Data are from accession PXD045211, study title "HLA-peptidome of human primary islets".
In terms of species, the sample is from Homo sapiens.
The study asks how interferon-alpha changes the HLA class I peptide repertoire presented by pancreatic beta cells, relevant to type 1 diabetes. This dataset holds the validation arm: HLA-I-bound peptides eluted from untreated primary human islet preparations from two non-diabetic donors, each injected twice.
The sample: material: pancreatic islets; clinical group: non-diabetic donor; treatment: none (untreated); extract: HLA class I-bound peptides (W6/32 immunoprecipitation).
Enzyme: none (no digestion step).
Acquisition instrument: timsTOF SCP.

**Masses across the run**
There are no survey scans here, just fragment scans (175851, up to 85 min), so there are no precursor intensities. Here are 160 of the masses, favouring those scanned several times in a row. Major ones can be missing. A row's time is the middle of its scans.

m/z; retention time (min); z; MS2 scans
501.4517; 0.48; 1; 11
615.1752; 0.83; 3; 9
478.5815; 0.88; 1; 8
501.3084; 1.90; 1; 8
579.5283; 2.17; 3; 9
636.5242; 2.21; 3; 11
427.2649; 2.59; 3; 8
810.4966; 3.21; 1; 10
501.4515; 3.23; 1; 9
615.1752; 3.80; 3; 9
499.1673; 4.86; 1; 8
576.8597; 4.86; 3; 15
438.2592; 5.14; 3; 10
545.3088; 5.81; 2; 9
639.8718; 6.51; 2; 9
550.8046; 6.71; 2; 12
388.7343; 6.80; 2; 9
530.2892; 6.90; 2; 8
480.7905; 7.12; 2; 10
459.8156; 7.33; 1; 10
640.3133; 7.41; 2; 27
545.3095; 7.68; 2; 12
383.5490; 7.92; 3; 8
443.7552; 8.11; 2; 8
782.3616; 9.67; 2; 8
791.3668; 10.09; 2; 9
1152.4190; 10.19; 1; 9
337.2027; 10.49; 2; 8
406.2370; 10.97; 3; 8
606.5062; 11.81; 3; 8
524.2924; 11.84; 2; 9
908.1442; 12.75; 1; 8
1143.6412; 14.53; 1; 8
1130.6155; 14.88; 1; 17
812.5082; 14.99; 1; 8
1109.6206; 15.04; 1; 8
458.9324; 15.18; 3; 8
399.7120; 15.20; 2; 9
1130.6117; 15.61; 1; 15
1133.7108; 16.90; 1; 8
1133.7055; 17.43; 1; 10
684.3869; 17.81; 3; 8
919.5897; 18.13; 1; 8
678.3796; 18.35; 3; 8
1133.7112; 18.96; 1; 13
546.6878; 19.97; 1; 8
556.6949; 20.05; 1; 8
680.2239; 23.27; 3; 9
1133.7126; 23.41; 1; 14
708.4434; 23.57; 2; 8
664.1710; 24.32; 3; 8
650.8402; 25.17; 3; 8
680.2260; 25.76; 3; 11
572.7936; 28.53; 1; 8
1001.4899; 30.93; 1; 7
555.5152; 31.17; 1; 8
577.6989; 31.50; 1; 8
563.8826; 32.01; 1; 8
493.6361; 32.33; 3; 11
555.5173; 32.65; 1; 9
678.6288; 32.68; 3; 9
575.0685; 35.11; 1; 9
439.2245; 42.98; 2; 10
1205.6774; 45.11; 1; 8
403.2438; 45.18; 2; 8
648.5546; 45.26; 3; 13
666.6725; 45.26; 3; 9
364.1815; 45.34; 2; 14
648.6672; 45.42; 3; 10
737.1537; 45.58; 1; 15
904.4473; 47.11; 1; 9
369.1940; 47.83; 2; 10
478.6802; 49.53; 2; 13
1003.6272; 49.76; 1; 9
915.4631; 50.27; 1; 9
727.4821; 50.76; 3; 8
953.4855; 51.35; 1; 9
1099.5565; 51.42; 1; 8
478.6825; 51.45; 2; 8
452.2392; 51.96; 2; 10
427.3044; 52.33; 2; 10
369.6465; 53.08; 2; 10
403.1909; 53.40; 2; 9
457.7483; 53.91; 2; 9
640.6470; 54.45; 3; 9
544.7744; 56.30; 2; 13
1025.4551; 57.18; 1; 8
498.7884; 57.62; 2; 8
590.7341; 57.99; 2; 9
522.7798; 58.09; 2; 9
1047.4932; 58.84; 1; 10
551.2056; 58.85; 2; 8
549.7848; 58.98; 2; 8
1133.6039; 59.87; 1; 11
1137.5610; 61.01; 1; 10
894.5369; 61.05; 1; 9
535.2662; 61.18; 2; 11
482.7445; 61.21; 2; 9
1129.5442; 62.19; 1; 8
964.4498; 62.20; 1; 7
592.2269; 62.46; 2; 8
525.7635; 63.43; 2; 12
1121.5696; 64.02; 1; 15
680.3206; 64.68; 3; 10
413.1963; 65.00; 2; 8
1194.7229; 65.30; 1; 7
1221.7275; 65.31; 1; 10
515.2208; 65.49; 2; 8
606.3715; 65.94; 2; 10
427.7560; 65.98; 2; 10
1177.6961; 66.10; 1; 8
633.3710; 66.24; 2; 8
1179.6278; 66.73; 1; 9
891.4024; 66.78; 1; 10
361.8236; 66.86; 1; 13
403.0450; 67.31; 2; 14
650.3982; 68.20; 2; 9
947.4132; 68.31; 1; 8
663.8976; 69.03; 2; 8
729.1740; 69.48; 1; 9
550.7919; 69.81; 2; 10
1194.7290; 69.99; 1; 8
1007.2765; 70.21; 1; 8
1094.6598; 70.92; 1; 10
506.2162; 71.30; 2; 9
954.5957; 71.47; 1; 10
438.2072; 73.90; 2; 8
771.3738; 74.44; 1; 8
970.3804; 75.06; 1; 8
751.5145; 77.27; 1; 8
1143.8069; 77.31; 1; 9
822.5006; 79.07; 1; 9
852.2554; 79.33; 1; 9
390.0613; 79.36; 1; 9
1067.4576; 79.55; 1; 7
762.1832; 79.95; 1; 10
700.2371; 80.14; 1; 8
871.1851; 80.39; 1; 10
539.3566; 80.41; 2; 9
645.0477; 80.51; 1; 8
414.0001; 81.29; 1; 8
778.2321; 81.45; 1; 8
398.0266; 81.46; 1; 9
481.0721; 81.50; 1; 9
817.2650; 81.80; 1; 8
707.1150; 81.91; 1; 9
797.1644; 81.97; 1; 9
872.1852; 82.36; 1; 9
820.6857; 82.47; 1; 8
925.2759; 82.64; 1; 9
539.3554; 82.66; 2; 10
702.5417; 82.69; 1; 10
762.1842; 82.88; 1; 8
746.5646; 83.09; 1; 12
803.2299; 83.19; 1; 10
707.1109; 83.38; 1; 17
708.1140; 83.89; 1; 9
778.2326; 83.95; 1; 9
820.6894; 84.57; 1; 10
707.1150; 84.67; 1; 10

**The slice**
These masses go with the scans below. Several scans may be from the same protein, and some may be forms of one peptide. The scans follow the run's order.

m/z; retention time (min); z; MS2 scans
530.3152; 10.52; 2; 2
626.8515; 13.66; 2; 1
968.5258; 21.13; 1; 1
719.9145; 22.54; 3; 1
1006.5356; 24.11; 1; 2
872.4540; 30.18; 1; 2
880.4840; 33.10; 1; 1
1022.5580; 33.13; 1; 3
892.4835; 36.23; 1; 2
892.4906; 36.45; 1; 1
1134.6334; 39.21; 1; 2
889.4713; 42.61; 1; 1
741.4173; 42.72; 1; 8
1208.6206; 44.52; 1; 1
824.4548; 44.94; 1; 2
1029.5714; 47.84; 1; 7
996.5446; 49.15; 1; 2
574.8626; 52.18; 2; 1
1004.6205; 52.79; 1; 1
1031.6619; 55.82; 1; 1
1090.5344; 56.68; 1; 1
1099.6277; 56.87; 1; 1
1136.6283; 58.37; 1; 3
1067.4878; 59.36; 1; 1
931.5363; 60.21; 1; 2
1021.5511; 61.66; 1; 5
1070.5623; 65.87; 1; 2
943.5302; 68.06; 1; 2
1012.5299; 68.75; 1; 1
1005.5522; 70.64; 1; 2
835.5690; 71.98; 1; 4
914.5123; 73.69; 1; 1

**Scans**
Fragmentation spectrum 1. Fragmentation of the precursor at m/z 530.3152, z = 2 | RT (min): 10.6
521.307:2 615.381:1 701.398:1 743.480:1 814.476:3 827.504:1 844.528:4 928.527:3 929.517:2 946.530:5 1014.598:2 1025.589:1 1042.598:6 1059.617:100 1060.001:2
Assignments: {"y5": 615.381, "y6 +K": 743.480, "y7 +T": 844.528, "b6": 701.398, "b7 +L": 814.476, "b8 +N": 928.527, "y7-17": 827.504, "precursor-18^2+": 521.307, "precursor": 1059.617, "b8 13C": 929.517}
Likeliest peptide: SQTKQKLNI (90%)
From: Unconventional myosin-Ib (MYO1B, O43795)

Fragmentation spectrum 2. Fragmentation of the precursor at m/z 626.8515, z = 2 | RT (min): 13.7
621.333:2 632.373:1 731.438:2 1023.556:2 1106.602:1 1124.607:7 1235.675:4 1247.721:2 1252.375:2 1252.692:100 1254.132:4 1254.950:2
Assignments: {"y5": 632.373, "y6 +V": 731.438, "y8 +YE": 1023.556, "y9 +T": 1124.607, "b5": 621.333, "b9": 1106.602, "precursor": 1252.692}
Likeliest peptide: KTYEVSLREK (90%)
From: DNA damage-binding protein 1 (DDB1, Q16531)

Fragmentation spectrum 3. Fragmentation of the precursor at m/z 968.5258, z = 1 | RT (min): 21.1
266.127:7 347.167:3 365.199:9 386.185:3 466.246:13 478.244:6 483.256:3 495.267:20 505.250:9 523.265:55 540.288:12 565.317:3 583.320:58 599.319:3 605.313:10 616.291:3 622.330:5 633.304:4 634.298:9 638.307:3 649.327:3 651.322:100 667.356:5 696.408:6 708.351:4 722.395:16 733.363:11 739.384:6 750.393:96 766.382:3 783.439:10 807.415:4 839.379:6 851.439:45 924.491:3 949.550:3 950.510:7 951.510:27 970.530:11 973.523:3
Assignments: {"y5": 583.320, "y6 +I": 696.408, "y7 +S": 783.439, "b5": 523.265, "b6 +Q": 651.322, "b7 +V": 750.393, "b8 +T": 851.439, "y5-18": 565.317, "b5-18": 505.250, "b6-17": 634.298, "b7-17": 733.363, "a5": 495.267, "a7": 722.395, "precursor-18": 950.510, "int. HQ": 266.127, "int. HQV": 365.199, "int. QSIH": 466.246}
Likeliest peptide: GQSIHQVTV (99%)
From: Signal transducing adapter molecule 2 (STAM2, O75886)

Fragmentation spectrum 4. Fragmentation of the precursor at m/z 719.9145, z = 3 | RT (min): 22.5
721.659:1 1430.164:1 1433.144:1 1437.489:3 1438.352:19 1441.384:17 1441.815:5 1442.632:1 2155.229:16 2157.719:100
Assignments: none
Likeliest peptide: unidentified

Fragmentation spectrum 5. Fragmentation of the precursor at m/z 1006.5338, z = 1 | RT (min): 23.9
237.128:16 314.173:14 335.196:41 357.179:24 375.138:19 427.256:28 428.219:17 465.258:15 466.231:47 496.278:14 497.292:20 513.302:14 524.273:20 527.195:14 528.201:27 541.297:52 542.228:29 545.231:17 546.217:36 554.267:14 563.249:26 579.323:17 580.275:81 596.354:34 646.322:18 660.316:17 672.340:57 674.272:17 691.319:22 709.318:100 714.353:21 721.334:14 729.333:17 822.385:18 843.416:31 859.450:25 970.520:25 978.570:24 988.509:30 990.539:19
Assignments: {"y3 +STK": 335.196, "y4 +M": 466.231, "y5 +N": 580.275, "y6 +E": 709.318, "y7 +I": 822.385, "b4": 427.256, "b5 +N": 541.297, "b6 +M": 672.340, "y5-17": 563.249, "y6-18": 691.319, "b5-17": 524.273, "a5": 513.302, "precursor-18": 988.509, "int. IEN": 357.179, "int. ENM": 375.138}
Likeliest peptide: AIIENMSTK (99%)
From: Protein wntless homolog (WLS, Q5T9L3)

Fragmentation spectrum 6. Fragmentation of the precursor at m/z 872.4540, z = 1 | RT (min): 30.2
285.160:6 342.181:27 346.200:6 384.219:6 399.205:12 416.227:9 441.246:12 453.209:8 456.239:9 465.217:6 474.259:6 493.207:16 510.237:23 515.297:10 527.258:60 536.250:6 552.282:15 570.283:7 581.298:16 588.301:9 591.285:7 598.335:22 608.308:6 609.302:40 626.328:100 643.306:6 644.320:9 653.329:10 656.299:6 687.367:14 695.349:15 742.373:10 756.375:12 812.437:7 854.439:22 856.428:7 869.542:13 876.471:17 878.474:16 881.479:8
Assignments: {"y4": 474.259, "y6 +GG": 588.301, "y7 +V": 687.367, "b3 +GQV": 285.160, "b4 +G": 342.181, "b5 +G": 399.205, "y4-18": 456.239, "y6-18": 570.283, "b6-18": 510.237, "precursor-18": 854.439}
Likeliest peptide: GQVGGEINV (99%)
From: Keratin, type I cytoskeletal 17 (KRT17, Q04695) (or a close relative), a common contaminant

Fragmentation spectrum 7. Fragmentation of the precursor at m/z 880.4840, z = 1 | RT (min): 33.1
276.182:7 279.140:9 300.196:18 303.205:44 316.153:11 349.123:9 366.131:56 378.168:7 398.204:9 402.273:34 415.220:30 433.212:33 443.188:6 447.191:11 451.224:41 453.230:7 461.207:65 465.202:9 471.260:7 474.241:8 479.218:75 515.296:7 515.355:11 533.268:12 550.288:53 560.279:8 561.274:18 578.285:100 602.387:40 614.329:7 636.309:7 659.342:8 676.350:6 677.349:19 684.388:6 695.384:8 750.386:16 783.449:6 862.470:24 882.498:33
Assignments: {"y3 +VGK": 303.205, "y4 +V": 402.273, "y5 +L": 515.355, "y6 +S": 602.387, "b3 +YDS": 366.131, "b4 +L": 479.218, "b5 +V": 578.285, "b6 +V": 677.349, "b4-18": 461.207, "b5-18": 560.279, "b6-18": 659.342, "a4": 451.224, "a5": 550.288, "precursor-18": 862.470, "int. SLV": 300.196, "int. DSL": 316.153, "int. DSLV": 415.220}
Likeliest peptide: YDSLVVGK (99%)
From: Cdc42 effector protein 1 (CDC42EP1, Q00587)

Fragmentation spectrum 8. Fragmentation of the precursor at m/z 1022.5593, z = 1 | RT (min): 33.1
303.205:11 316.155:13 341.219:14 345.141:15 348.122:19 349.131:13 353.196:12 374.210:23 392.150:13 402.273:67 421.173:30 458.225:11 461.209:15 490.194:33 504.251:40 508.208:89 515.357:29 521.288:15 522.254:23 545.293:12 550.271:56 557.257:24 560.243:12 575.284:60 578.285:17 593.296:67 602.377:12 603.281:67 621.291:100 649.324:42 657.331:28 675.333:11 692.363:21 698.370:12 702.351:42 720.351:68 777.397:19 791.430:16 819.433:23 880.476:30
Against scan 7, the neutral mass is about 142.08 Da heavier. The peaks in common include scan 7's y3, y4, y5 and y6. Shifted by that mass: scan 7's b3 to 508.208 (b5 here), b4 to 621.291 (b6 here), b5 to 720.351 (b7 here), b6 to 819.433 (b8 here).
Assignments: {"y3 +VGK": 303.205, "y4 +V": 402.273, "y5 +L": 515.357, "y6 +S": 602.377, "y8 +YD": 880.476, "b4": 421.173, "b5 +S": 508.208, "b6 +L": 621.291, "b7 +V": 720.351, "b8 +V": 819.433, "b5-18": 490.194, "b6-18": 603.281, "b7-18": 702.351, "a6": 593.296, "a7": 692.363, "a8": 791.430, "int. DSL": 316.155}
Likeliest peptide: AAYDSLVVGK (99%)
From: Cdc42 effector protein 1 (CDC42EP1, Q00587)

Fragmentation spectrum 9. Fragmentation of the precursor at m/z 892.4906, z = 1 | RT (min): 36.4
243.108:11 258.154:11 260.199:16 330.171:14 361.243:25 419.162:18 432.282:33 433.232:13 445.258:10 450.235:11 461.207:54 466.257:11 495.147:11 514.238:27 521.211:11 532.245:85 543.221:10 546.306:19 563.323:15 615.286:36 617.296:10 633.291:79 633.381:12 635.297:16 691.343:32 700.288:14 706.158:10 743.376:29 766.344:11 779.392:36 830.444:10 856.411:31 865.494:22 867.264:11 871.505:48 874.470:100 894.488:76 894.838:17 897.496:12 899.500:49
Assignments: {"y2 +KL": 260.199, "y3 +T": 361.243, "y4 +A": 432.282, "y5 +M": 563.323, "b4": 461.207, "b5 +A": 532.245, "b6 +T": 633.291, "b5-18": 514.238, "b6-18": 615.286, "b7-18": 743.376, "precursor-18": 874.470}
Likeliest peptide: DTIMATKL (99%)
From: Protein mono-ADP-ribosyltransferase PARP14 (PARP14, Q460N5)

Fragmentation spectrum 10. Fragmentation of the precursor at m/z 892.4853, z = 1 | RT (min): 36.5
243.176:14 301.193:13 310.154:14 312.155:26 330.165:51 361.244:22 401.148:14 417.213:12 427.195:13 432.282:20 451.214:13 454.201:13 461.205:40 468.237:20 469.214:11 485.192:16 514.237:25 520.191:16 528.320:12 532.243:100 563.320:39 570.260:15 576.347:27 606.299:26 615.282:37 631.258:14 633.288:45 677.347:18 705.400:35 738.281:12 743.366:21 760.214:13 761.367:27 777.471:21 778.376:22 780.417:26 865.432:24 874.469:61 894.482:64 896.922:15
Same precursor as scan 9 and at about the same time. Recurring here: scan 9's b4, b5, b6, y3, y4 and y5.
Assignments: {"y3 +TKL": 361.244, "y4 +A": 432.282, "y5 +M": 563.320, "b3 +DTI": 330.165, "b4 +M": 461.205, "b5 +A": 532.243, "b6 +T": 633.288, "b5-18": 514.237, "b6-18": 615.282, "b7-18": 743.366, "precursor-18": 874.469, "int. TIMA": 417.213}
Likeliest peptide: DTIMATKL (99%)
From: Protein mono-ADP-ribosyltransferase PARP14 (PARP14, Q460N5)

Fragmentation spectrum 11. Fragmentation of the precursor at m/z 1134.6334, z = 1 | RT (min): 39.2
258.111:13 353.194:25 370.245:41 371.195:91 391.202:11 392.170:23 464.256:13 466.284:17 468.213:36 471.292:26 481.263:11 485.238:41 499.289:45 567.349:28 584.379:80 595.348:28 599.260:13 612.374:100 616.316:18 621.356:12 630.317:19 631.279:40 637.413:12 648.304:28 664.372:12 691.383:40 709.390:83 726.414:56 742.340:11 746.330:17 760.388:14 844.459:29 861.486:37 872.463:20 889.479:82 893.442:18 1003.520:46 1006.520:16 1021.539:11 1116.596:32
Assignments: {"y7": 893.442, "y8 +L": 1006.520, "b3 +KLQ": 370.245, "b4 +E": 499.289, "b5 +L": 612.374, "b6 +N": 726.414, "b7 +Y": 889.479, "b8 +N": 1003.520, "y3-18": 391.202, "b5-17": 595.348, "b6-17": 709.390, "a4": 471.292, "a5": 584.379, "a7": 861.486, "precursor-18": 1116.596, "int. QE": 258.111, "int. LQE": 371.195, "int. QELN": 485.238}
Likeliest peptide: KLQELNYNL (99%)
From: Signal transducer and activator of transcription 1-alpha/beta (STAT1, P42224)

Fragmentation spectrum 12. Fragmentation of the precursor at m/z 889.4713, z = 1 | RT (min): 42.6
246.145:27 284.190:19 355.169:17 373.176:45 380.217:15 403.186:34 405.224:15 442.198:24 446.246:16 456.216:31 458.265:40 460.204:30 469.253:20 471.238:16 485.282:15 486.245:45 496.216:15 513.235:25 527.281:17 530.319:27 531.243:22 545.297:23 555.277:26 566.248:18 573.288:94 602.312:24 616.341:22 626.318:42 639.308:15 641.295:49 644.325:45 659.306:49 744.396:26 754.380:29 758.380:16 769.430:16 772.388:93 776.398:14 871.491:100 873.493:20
Assignments: {"y2 +QV": 246.145, "b4": 373.176, "b6 +IS": 573.288, "b7 +A": 644.325, "b8 +Q": 772.388, "b6-18": 555.277, "b7-18": 626.318, "b8-18": 754.380, "a6": 545.297, "a8": 744.396, "int. SDIS": 403.186}
Likeliest peptide: GLSDISAQV (95%)
From: MHC class II regulatory factor RFX1 (RFX1, P22670)

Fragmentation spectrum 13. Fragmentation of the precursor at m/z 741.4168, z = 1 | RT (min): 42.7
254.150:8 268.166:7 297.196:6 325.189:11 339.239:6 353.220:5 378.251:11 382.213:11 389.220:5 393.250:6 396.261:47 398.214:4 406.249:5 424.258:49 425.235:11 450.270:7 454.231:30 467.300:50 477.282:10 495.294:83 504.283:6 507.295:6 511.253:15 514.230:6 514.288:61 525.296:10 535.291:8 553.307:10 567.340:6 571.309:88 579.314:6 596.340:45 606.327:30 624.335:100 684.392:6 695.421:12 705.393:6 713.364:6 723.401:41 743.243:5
Assignments: {"y5": 514.288, "y6 +G": 571.309, "y7 +L": 684.392, "b4": 325.189, "b5 +V": 424.258, "b6 +A": 495.294, "b7 +E": 624.335, "b5-18": 406.249, "b6-18": 477.282, "b7-18": 606.327, "a4": 297.196, "a5": 396.261, "a6": 467.300, "a7": 596.340, "precursor-18": 723.401, "int. GPV": 254.150, "int. LGP": 268.166}
Likeliest peptide: GLGPVAEV (99%)
From: Cdc42 effector protein 1 (CDC42EP1, Q00587)

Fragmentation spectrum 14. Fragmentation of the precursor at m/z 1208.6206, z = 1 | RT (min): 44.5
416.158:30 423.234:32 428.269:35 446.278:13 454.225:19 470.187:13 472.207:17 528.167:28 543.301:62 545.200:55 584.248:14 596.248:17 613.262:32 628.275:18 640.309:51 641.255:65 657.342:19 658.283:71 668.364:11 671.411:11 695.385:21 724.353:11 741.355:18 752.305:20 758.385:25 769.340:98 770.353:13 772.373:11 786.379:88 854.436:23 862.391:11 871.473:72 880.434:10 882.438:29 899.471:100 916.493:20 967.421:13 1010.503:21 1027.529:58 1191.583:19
Assignments: {"y3 +LQY": 423.234, "y7": 967.421, "b3 +KLW": 428.269, "b4 +D": 543.301, "b5 +N": 657.342, "b6 +E": 786.379, "b7 +L": 899.471, "b8 +Q": 1027.529, "b5-17": 640.309, "b7-17": 882.438, "b8-17": 1010.503, "a6": 758.385, "a7": 871.473, "precursor-17": 1191.583, "int. WDN": 416.158, "int. DNEL": 472.207, "int. WDNE": 545.200}
Likeliest peptide: KLWDNELQY (99%)
From: Protein farnesyltransferase/geranylgeranyltransferase type-1 subunit alpha (FNTA, P49354)

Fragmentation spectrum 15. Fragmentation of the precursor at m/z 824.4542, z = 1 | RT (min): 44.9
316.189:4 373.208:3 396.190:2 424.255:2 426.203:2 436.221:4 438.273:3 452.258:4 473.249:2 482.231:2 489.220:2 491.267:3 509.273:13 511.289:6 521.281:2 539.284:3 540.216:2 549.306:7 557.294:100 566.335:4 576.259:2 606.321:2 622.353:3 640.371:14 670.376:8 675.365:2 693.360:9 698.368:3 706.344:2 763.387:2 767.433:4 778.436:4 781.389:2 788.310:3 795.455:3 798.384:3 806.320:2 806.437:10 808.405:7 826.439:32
Assignments: {"y3 +PSL": 316.189, "y4 +G": 373.208, "y6 +PS": 557.294, "y7 +L": 670.376, "y8 +P": 767.433, "b5": 452.258, "b6 +G": 509.273, "b7 +P": 606.321, "b8 +S": 693.360, "y6-18": 539.284, "b6-18": 491.267, "a5": 424.255, "precursor-18": 806.437, "int. PSGPS": 426.203, "int. PLPSGP": 549.306}
Likeliest peptide: GPLPSGPSL (99%)
From: E3 SUMO-protein ligase PIAS3 (PIAS3, Q9Y6X2)

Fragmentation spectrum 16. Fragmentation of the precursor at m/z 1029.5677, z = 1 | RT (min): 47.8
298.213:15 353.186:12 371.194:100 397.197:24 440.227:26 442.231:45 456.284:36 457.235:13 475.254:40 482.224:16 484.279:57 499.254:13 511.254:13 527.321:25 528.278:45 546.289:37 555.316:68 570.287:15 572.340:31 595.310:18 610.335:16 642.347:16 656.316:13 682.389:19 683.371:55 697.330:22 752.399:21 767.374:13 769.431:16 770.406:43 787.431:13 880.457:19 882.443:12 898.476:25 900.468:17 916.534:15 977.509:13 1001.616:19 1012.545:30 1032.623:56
Assignments: {"y4": 475.254, "y5 +A": 546.289, "b4": 371.194, "b5 +I": 484.279, "b6 +A": 555.316, "b7 +Q": 683.371, "b8 +S": 770.406, "b9 +Q": 898.476, "y4-18": 457.235, "y5-18": 528.278, "y6-17": 642.347, "b8-18": 752.399, "b9-18": 880.457, "a5": 456.284, "a6": 527.321, "precursor-17": 1012.545}
Likeliest peptide: ALADIAQSQL (99%)
From: Mediator of RNA polymerase II transcription subunit 21 (MED21, Q13503)

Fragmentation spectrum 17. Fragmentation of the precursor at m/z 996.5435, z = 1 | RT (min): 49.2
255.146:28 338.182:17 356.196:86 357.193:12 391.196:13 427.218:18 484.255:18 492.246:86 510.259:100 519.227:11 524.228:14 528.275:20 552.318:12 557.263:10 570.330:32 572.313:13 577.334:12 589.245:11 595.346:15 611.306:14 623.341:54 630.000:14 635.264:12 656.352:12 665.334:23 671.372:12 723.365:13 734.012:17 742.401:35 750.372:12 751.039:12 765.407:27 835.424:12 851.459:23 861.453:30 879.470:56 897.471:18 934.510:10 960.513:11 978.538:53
Assignments: {"y2 +HV": 255.146, "y3 +T": 356.196, "y5 +TI": 570.330, "y6 +T": 671.372, "b4": 427.218, "b5 +T": 528.275, "b7 +IT": 742.401, "b8 +H": 879.470, "y3-18": 338.182, "y5-18": 552.318, "b5-18": 510.259, "b6-18": 623.341, "b8-18": 861.453, "a8": 851.459, "precursor-18": 978.538, "y3 13C": 357.193}
Likeliest peptide: [-17.0265]-QLTTTITHV (99%)
From: Protein wntless homolog (WLS, Q5T9L3)

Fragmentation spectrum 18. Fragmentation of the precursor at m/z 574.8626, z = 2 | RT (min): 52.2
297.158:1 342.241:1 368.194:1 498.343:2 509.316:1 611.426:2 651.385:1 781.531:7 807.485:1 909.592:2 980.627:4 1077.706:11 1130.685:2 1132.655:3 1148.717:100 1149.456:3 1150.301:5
Assignments: {"y3 +PIL": 342.241, "y4 +R": 498.343, "y5 +L": 611.426, "y7 +GL": 781.531, "y8 +Q": 909.592, "y9 +A": 980.627, "b4": 368.194, "b7 +GLL": 651.385, "b8 +R": 807.485, "b10^2+ +PI": 509.316, "precursor": 1148.717, "int. PAQ": 297.158}
Likeliest peptide: APAQGLLRPIL (99%)
From: Prostasin (PRSS8, Q16651)

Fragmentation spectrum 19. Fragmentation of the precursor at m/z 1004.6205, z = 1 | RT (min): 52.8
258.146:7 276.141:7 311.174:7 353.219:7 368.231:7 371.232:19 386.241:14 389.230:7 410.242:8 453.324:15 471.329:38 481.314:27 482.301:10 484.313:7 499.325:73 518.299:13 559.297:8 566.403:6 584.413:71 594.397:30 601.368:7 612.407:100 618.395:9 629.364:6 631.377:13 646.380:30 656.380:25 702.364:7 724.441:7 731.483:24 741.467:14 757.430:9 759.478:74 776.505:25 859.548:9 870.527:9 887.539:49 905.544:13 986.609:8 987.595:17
Assignments: {"b4": 386.241, "b5 +I": 499.325, "b6 +I": 612.407, "b7 +F": 759.478, "b8 +Q": 887.539, "b4-18": 368.231, "b5-18": 481.314, "b5-17": 482.301, "b6-18": 594.397, "b7-18": 741.467, "a5": 471.329, "a6": 584.413, "a7": 731.483, "a8": 859.548, "precursor-18": 986.609, "precursor-17": 987.595, "int. IGS": 258.146, "int. IGSI": 371.232}
Likeliest peptide: KIGSIIFQV (99%)
From: Protein mono-ADP-ribosyltransferase PARP14 (PARP14, Q460N5)

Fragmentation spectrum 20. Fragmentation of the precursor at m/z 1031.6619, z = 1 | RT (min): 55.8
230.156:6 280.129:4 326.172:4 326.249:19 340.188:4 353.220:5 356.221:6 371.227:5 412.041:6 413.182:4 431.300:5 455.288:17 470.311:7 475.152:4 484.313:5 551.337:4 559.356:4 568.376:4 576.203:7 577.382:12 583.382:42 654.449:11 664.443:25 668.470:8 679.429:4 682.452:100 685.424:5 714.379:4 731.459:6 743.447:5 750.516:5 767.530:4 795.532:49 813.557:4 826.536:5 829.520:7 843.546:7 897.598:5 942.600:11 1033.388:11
Assignments: {"y5": 577.382, "b3 +VLL": 326.249, "b4 +E": 455.288, "b5 +K": 583.382, "b6 +V": 682.452, "b7 +I": 795.532, "b8 +F": 942.600, "b6-18": 664.443, "a6": 654.449, "int. LEK-18": 353.220, "int. LLE": 356.221, "int. LEK": 371.227, "int. LLEK": 484.313}
Likeliest peptide: VLLEKVIFA (99%)
From: Protein wntless homolog (WLS, Q5T9L3)

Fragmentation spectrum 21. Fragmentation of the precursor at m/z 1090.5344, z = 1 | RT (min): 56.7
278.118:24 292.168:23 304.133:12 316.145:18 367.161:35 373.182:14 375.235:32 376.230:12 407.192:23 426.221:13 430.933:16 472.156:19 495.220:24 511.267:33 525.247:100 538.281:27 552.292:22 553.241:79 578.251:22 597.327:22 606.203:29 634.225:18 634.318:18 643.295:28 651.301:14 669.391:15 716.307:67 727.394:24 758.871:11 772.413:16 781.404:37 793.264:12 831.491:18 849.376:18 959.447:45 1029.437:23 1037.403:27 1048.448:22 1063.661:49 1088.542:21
Assignments: {"y3 +KDL": 375.235, "y4 +Y": 538.281, "y6 +GW": 781.404, "b4": 367.161, "b5 +W": 553.241, "b6 +Y": 716.307, "b8 +KD": 959.447, "a5": 525.247, "int. YKD": 407.192}
Likeliest peptide: [-17.0265]-QPTGWYKDL (99%)
From: N-sulphoglucosamine sulphohydrolase (SGSH, P51688)

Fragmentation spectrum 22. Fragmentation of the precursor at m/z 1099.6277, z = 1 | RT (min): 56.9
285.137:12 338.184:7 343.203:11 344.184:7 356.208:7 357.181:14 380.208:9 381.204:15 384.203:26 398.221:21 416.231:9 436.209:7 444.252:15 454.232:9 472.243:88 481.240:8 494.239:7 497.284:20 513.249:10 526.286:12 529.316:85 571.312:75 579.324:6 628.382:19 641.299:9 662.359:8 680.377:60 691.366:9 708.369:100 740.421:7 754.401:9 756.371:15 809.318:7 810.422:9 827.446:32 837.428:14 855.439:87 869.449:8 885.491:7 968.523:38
Assignments: {"y4": 529.316, "y5 +V": 628.382, "y7 +QE": 885.491, "b3 +TLQ": 343.203, "b4 +E": 472.243, "b5 +V": 571.312, "b6 +H": 708.369, "b7 +F": 855.439, "b8 +L": 968.523, "b4-18": 454.232, "b7-18": 837.428, "a4": 444.252, "a6": 680.377, "a7": 827.446, "int. HF": 285.137, "int. QEV": 357.181, "int. VHF": 384.203, "int. HFL": 398.221, "int. QEVH": 494.239, "int. VHFL": 497.284, "int. EVHF": 513.249}
Likeliest peptide: TLQEVHFLL (99%)
From: Protein mono-ADP-ribosyltransferase PARP14 (PARP14, Q460N5)

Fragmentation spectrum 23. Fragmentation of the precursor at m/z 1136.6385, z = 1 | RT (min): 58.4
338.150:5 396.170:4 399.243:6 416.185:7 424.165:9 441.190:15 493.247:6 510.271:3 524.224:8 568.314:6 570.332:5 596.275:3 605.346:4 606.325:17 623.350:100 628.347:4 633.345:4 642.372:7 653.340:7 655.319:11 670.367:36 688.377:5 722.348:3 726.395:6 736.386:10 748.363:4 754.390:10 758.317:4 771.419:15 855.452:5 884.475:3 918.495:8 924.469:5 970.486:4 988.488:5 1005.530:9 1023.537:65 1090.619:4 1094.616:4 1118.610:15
Assignments: {"y5": 623.350, "y7 +WD": 924.469, "b3 +VLW": 399.243, "b5 +DR": 670.367, "b6 +T": 771.419, "b7 +F": 918.495, "b8 +S": 1005.530, "y5-18": 605.346, "y5-17": 606.325, "b5-17": 653.340, "b6-17": 754.390, "b8-17": 988.488, "a5": 642.372, "precursor-18": 1118.610}
Likeliest peptide: VLWDRTFSL (90%)
From: Signal transducer and activator of transcription 1-alpha/beta (STAT1, P42224)

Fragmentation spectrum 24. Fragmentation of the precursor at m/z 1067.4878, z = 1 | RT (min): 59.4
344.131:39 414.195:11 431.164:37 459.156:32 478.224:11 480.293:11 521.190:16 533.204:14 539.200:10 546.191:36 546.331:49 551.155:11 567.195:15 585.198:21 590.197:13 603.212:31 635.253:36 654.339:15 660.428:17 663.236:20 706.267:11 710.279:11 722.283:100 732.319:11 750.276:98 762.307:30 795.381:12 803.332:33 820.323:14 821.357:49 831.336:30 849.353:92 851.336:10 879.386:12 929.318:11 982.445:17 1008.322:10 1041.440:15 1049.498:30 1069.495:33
Assignments: {"b4": 431.164, "b5 +D": 546.191, "b6 +G": 603.212, "b7 +F": 750.276, "b8 +V": 849.353, "b6-18": 585.198, "b8-18": 831.336, "a7": 722.283, "a8": 821.357, "int. PMD": 344.131, "int. PMDD": 459.156}
Likeliest peptide: SPMDDGFVSL (99%)
From: Protein farnesyltransferase/geranylgeranyltransferase type-1 subunit alpha (FNTA, P49354)

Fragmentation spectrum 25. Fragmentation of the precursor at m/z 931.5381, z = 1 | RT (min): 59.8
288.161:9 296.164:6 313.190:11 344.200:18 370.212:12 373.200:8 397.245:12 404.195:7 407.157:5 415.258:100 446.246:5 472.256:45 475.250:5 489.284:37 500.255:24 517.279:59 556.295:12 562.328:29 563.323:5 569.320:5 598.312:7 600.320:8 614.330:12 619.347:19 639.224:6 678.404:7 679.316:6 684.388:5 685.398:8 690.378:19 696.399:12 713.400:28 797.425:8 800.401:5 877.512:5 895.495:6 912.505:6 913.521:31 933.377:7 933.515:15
Assignments: {"y4": 415.258, "y5 +F": 562.328, "y6 +G": 619.347, "y7 +A": 690.378, "b3 +QLA": 313.190, "b4 +G": 370.212, "b5 +F": 517.279, "b6 +P": 614.330, "b7 +V": 713.400, "y4-18": 397.245, "b5-17": 500.255, "b8-17": 797.425, "a5": 489.284, "a7": 685.398, "precursor-18": 913.521, "int. FPV": 344.200, "y5 13C": 563.323}
Likeliest peptide: QLAGFPVTV (99%)
From: Signal transducing adapter molecule 2 (STAM2, O75886)

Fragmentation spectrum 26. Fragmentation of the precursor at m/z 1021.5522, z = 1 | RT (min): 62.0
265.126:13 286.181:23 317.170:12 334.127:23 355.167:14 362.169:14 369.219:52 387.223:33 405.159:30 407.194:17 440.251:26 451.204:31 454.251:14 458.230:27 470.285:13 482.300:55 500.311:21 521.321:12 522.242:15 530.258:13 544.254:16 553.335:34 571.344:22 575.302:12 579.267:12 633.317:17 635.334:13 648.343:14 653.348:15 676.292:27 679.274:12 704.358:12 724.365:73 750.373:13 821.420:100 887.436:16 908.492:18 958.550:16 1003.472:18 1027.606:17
Assignments: {"y2 +M[+15.9949]V": 265.126, "y3 +W": 451.204, "y4 +A": 522.242, "y5 +I": 635.334, "b3 +TLA": 286.181, "b4 +T": 387.223, "b5 +I": 500.311, "b6 +A": 571.344, "b4-18": 369.219, "b5-18": 482.300, "b6-18": 553.335, "int. AWM[+15.9949]": 405.159}
Likeliest peptide: TLATIAWM[+15.9949]V (99%)
From: Glioma pathogenesis-related protein 1 (GLIPR1, P48060)

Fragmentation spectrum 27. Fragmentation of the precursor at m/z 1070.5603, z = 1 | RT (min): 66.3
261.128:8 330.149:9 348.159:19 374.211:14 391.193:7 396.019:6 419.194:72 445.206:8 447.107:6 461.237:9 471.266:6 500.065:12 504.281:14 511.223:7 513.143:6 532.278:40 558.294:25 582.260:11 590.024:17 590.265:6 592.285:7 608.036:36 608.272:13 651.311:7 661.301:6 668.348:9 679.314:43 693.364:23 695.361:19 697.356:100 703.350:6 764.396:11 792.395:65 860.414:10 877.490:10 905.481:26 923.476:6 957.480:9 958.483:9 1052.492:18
Assignments: {"y6": 697.356, "y7 +Y": 860.414, "y8 +P": 957.480, "b3 +IPY": 374.211, "b4 +P": 471.266, "b5 +S": 558.294, "b7 +YA": 792.395, "b8 +I": 905.481, "b6-18": 703.350, "a7": 764.396, "a8": 877.490, "int. YPS-18": 330.149, "int. YPS": 348.159, "int. PSYA": 419.194, "int. PYPS": 445.206, "int. YPSY": 511.223, "int. PSYAI": 532.278, "int. PYPSY": 608.272, "int. PYPSYA": 679.314, "y8 13C": 958.483}
Likeliest peptide: IPYPSYAIF (99%)
From: N-sulphoglucosamine sulphohydrolase (SGSH, P51688)

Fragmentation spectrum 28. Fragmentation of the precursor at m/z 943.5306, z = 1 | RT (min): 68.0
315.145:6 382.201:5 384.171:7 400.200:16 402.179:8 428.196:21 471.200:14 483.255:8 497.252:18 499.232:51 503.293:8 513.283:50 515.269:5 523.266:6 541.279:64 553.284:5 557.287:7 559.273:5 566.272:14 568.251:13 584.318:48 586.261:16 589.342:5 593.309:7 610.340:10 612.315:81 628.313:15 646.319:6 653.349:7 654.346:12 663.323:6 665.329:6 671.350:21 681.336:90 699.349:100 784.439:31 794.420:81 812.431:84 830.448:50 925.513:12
Assignments: {"y5": 589.342, "y8 +PSG": 830.448, "b5": 541.279, "b6 +A": 612.315, "b7 +S": 699.349, "b8 +I": 812.431, "b5-18": 523.266, "b7-18": 681.336, "b8-18": 794.420, "a5": 513.283, "a6": 584.318, "a7": 671.350, "a8": 784.439, "precursor-18": 925.513, "int. GWA": 315.145, "int. SGWA": 402.179, "int. PSGW": 428.196, "int. PSGWA": 499.232, "int. PSGWAS": 586.261}
Likeliest peptide: LPSGWASIL (95%)
From: Signal transducer and activator of transcription 1-alpha/beta (STAT1, P42224)

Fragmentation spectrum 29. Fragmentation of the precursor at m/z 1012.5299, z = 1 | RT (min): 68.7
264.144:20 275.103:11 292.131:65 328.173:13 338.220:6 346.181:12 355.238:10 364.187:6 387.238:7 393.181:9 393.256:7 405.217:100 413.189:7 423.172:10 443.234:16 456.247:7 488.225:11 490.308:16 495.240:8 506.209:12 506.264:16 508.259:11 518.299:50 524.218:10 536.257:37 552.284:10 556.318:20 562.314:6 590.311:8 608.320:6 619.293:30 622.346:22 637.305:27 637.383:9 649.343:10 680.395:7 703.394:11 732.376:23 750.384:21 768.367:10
Assignments: {"y3 +TMI": 364.187, "y4 +M": 495.240, "y5 +I": 608.320, "b2 +YQ": 292.131, "b3 +I": 405.217, "b4 +I": 518.299, "b5 +M": 649.343, "b6 +T": 750.384, "y3-18": 346.181, "y5-18": 590.311, "y6-18": 703.394, "b6-18": 732.376, "a4": 490.308, "int. QII": 355.238}
Likeliest peptide: YQIIMTMI (99%)
From: Acyl-CoA 6-desaturase (FADS2, O95864)

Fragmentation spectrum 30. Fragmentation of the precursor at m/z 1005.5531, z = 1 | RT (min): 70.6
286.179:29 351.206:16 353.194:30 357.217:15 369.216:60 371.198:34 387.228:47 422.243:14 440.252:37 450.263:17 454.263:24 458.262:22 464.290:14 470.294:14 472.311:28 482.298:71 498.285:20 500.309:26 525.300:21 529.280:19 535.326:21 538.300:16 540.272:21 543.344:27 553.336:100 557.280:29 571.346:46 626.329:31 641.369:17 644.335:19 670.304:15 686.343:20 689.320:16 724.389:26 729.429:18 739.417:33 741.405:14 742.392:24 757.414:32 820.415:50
Relative to scan 26, this peptide measures about 16.00 Da lighter. Shared peaks include scan 26's b3, b4, b5 and b6.
Assignments: {"b3 +TLA": 286.179, "b4 +T": 387.228, "b5 +I": 500.309, "b6 +A": 571.346, "b7 +W": 757.414, "b4-18": 369.216, "b5-18": 482.298, "b6-18": 553.336, "b7-18": 739.417, "a5": 472.311, "a6": 543.344, "a7": 729.429, "int. ATIA": 357.217}
Likeliest peptide: TLATIAWMV (99%)
From: Glioma pathogenesis-related protein 1 (GLIPR1, P48060)

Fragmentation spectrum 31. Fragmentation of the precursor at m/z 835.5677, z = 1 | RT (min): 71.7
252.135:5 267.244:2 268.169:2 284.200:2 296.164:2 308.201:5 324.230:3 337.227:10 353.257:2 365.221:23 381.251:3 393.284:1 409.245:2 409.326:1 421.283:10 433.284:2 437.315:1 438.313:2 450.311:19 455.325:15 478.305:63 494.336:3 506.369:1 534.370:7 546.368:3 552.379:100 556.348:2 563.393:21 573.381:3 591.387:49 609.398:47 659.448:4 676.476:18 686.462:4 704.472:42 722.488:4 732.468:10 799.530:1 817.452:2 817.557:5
Assignments: {"y4": 455.325, "y5 +P": 552.379, "y6 +G": 609.398, "y7 +I": 722.488, "b3 +LIG": 284.200, "b4 +P": 381.251, "b5 +P": 478.305, "b6 +L": 591.387, "b7 +L": 704.472, "y4-18": 437.315, "b6-18": 573.381, "b7-18": 686.462, "a4": 353.257, "a5": 450.311, "a6": 563.393, "a7": 676.476, "precursor-18": 817.557, "int. GPP": 252.135, "int. IGP": 268.169, "int. PPL": 308.201, "int. PLL": 324.230, "int. IGPP": 365.221, "int. PPLL": 421.283}
Likeliest peptide: LIGPPLLI (98%)
From: Acyl-CoA 6-desaturase (FADS2, O95864)

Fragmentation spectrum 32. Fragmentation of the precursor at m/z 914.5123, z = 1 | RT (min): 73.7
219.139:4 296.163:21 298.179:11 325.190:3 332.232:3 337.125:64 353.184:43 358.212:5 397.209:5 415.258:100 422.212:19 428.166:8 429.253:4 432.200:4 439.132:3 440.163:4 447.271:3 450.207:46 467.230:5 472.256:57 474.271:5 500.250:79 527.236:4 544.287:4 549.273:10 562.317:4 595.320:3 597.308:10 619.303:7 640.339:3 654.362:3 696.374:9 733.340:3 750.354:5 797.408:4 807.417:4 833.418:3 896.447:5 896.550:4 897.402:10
Compared with scan 25, the neutral mass is about 17.03 Da lighter. Shared peaks include that scan's y4 and y5. Shifted by that mass: scan 25's b3 to 296.163, b4 to 353.184, b5 to 500.250, b6 to 597.308, b7 to 696.374.
Assignments: {"y2 +TV": 219.139, "y4 +PV": 415.258, "y5 +F": 562.317, "b3 +[-17.0265]-QLA": 296.163, "b4 +G": 353.184, "b5 +F": 500.250, "b6 +P": 597.308, "b7 +V": 696.374, "a4": 325.190, "a5": 472.256, "int. PVT": 298.179}
Likeliest peptide: [-17.0265]-QLAGFPVTV (99%)
From: Signal transducing adapter molecule 2 (STAM2, O75886)

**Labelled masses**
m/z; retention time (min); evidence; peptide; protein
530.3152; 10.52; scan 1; SQTKQKLNI; MYO1B
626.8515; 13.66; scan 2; KTYEVSLREK; DDB1
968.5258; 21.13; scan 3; GQSIHQVTV; STAM2
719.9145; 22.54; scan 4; unknown; -
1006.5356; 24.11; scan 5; AIIENMSTK; WLS
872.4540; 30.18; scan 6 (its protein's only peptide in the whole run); GQVGGEINV; KRT17 (or a close relative), a contaminant (rests on one peptide)
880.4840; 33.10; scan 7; YDSLVVGK; CDC42EP1
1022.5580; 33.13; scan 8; AAYDSLVVGK; CDC42EP1
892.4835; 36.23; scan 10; DTIMATKL; PARP14
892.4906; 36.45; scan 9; DTIMATKL; PARP14
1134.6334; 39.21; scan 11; KLQELNYNL; STAT1
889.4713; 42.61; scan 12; GLSDISAQV; RFX1
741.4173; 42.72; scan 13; GLGPVAEV; CDC42EP1
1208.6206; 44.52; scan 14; KLWDNELQY; FNTA
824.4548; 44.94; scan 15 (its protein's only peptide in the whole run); GPLPSGPSL; PIAS3 (rests on one peptide)
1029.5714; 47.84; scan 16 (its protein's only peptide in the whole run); ALADIAQSQL; MED21 (rests on one peptide)
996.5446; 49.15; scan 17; [-17.0265]-QLTTTITHV; WLS
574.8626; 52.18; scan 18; APAQGLLRPIL; PRSS8
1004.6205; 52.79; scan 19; KIGSIIFQV; PARP14
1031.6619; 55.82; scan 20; VLLEKVIFA; WLS
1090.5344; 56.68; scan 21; [-17.0265]-QPTGWYKDL; SGSH
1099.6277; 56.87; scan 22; TLQEVHFLL; PARP14
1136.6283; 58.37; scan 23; VLWDRTFSL; STAT1
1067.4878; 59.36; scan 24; SPMDDGFVSL; FNTA
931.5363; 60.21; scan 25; QLAGFPVTV; STAM2
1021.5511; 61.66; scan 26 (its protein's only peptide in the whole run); TLATIAWM[+15.9949]V; GLIPR1 (rests on one peptide)
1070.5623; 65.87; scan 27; IPYPSYAIF; SGSH
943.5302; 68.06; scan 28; LPSGWASIL; STAT1
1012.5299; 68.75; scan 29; YQIIMTMI; FADS2
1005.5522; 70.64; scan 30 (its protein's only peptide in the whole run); TLATIAWMV; GLIPR1 (rests on one peptide)
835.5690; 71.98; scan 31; LIGPPLLI; FADS2
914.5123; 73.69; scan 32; [-17.0265]-QLAGFPVTV; STAM2

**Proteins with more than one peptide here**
- Scans 3, 25 and 32: 2 peptides of Signal transducing adapter molecule 2 (STAM2, O75886). These scans cover residues 406-414 and 499-507 of its 525 residues.
- Scans 5, 17 and 20: 3 peptides of Protein wntless homolog (WLS, Q5T9L3). These scans cover residues 4-12, 264-272 and 517-525 of its 541 residues.
- Scans 7, 8 and 13: 3 peptides of Cdc42 effector protein 1 (CDC42EP1, Q00587). These scans cover residues 128-137 and 293-300 of its 391 residues.
- Scans 9, 10, 19 and 22: 3 peptides of Protein mono-ADP-ribosyltransferase PARP14 (PARP14, Q460N5). These scans cover residues 281-288, 1163-1171 and 1223-1231 of its 1801 residues.
- Scans 11, 23 and 28: 3 peptides of Signal transducer and activator of transcription 1-alpha/beta (STAT1, P42224). These scans cover residues 300-308, 350-358 and 464-472 of its 750 residues.
- Scans 14 and 24: 2 peptides of Protein farnesyltransferase/geranylgeranyltransferase type-1 subunit alpha (FNTA, P49354). These scans cover residues 49-58 and 214-222 of its 379 residues.
- Scans 21 and 27: 2 peptides of N-sulphoglucosamine sulphohydrolase (SGSH, P51688). These scans cover residues 328-336 and 419-427 of its 502 residues.
- Scans 29 and 31: 2 peptides of Acyl-CoA 6-desaturase (FADS2, O95864). These scans cover residues 268-275 and 281-288 of its 444 residues.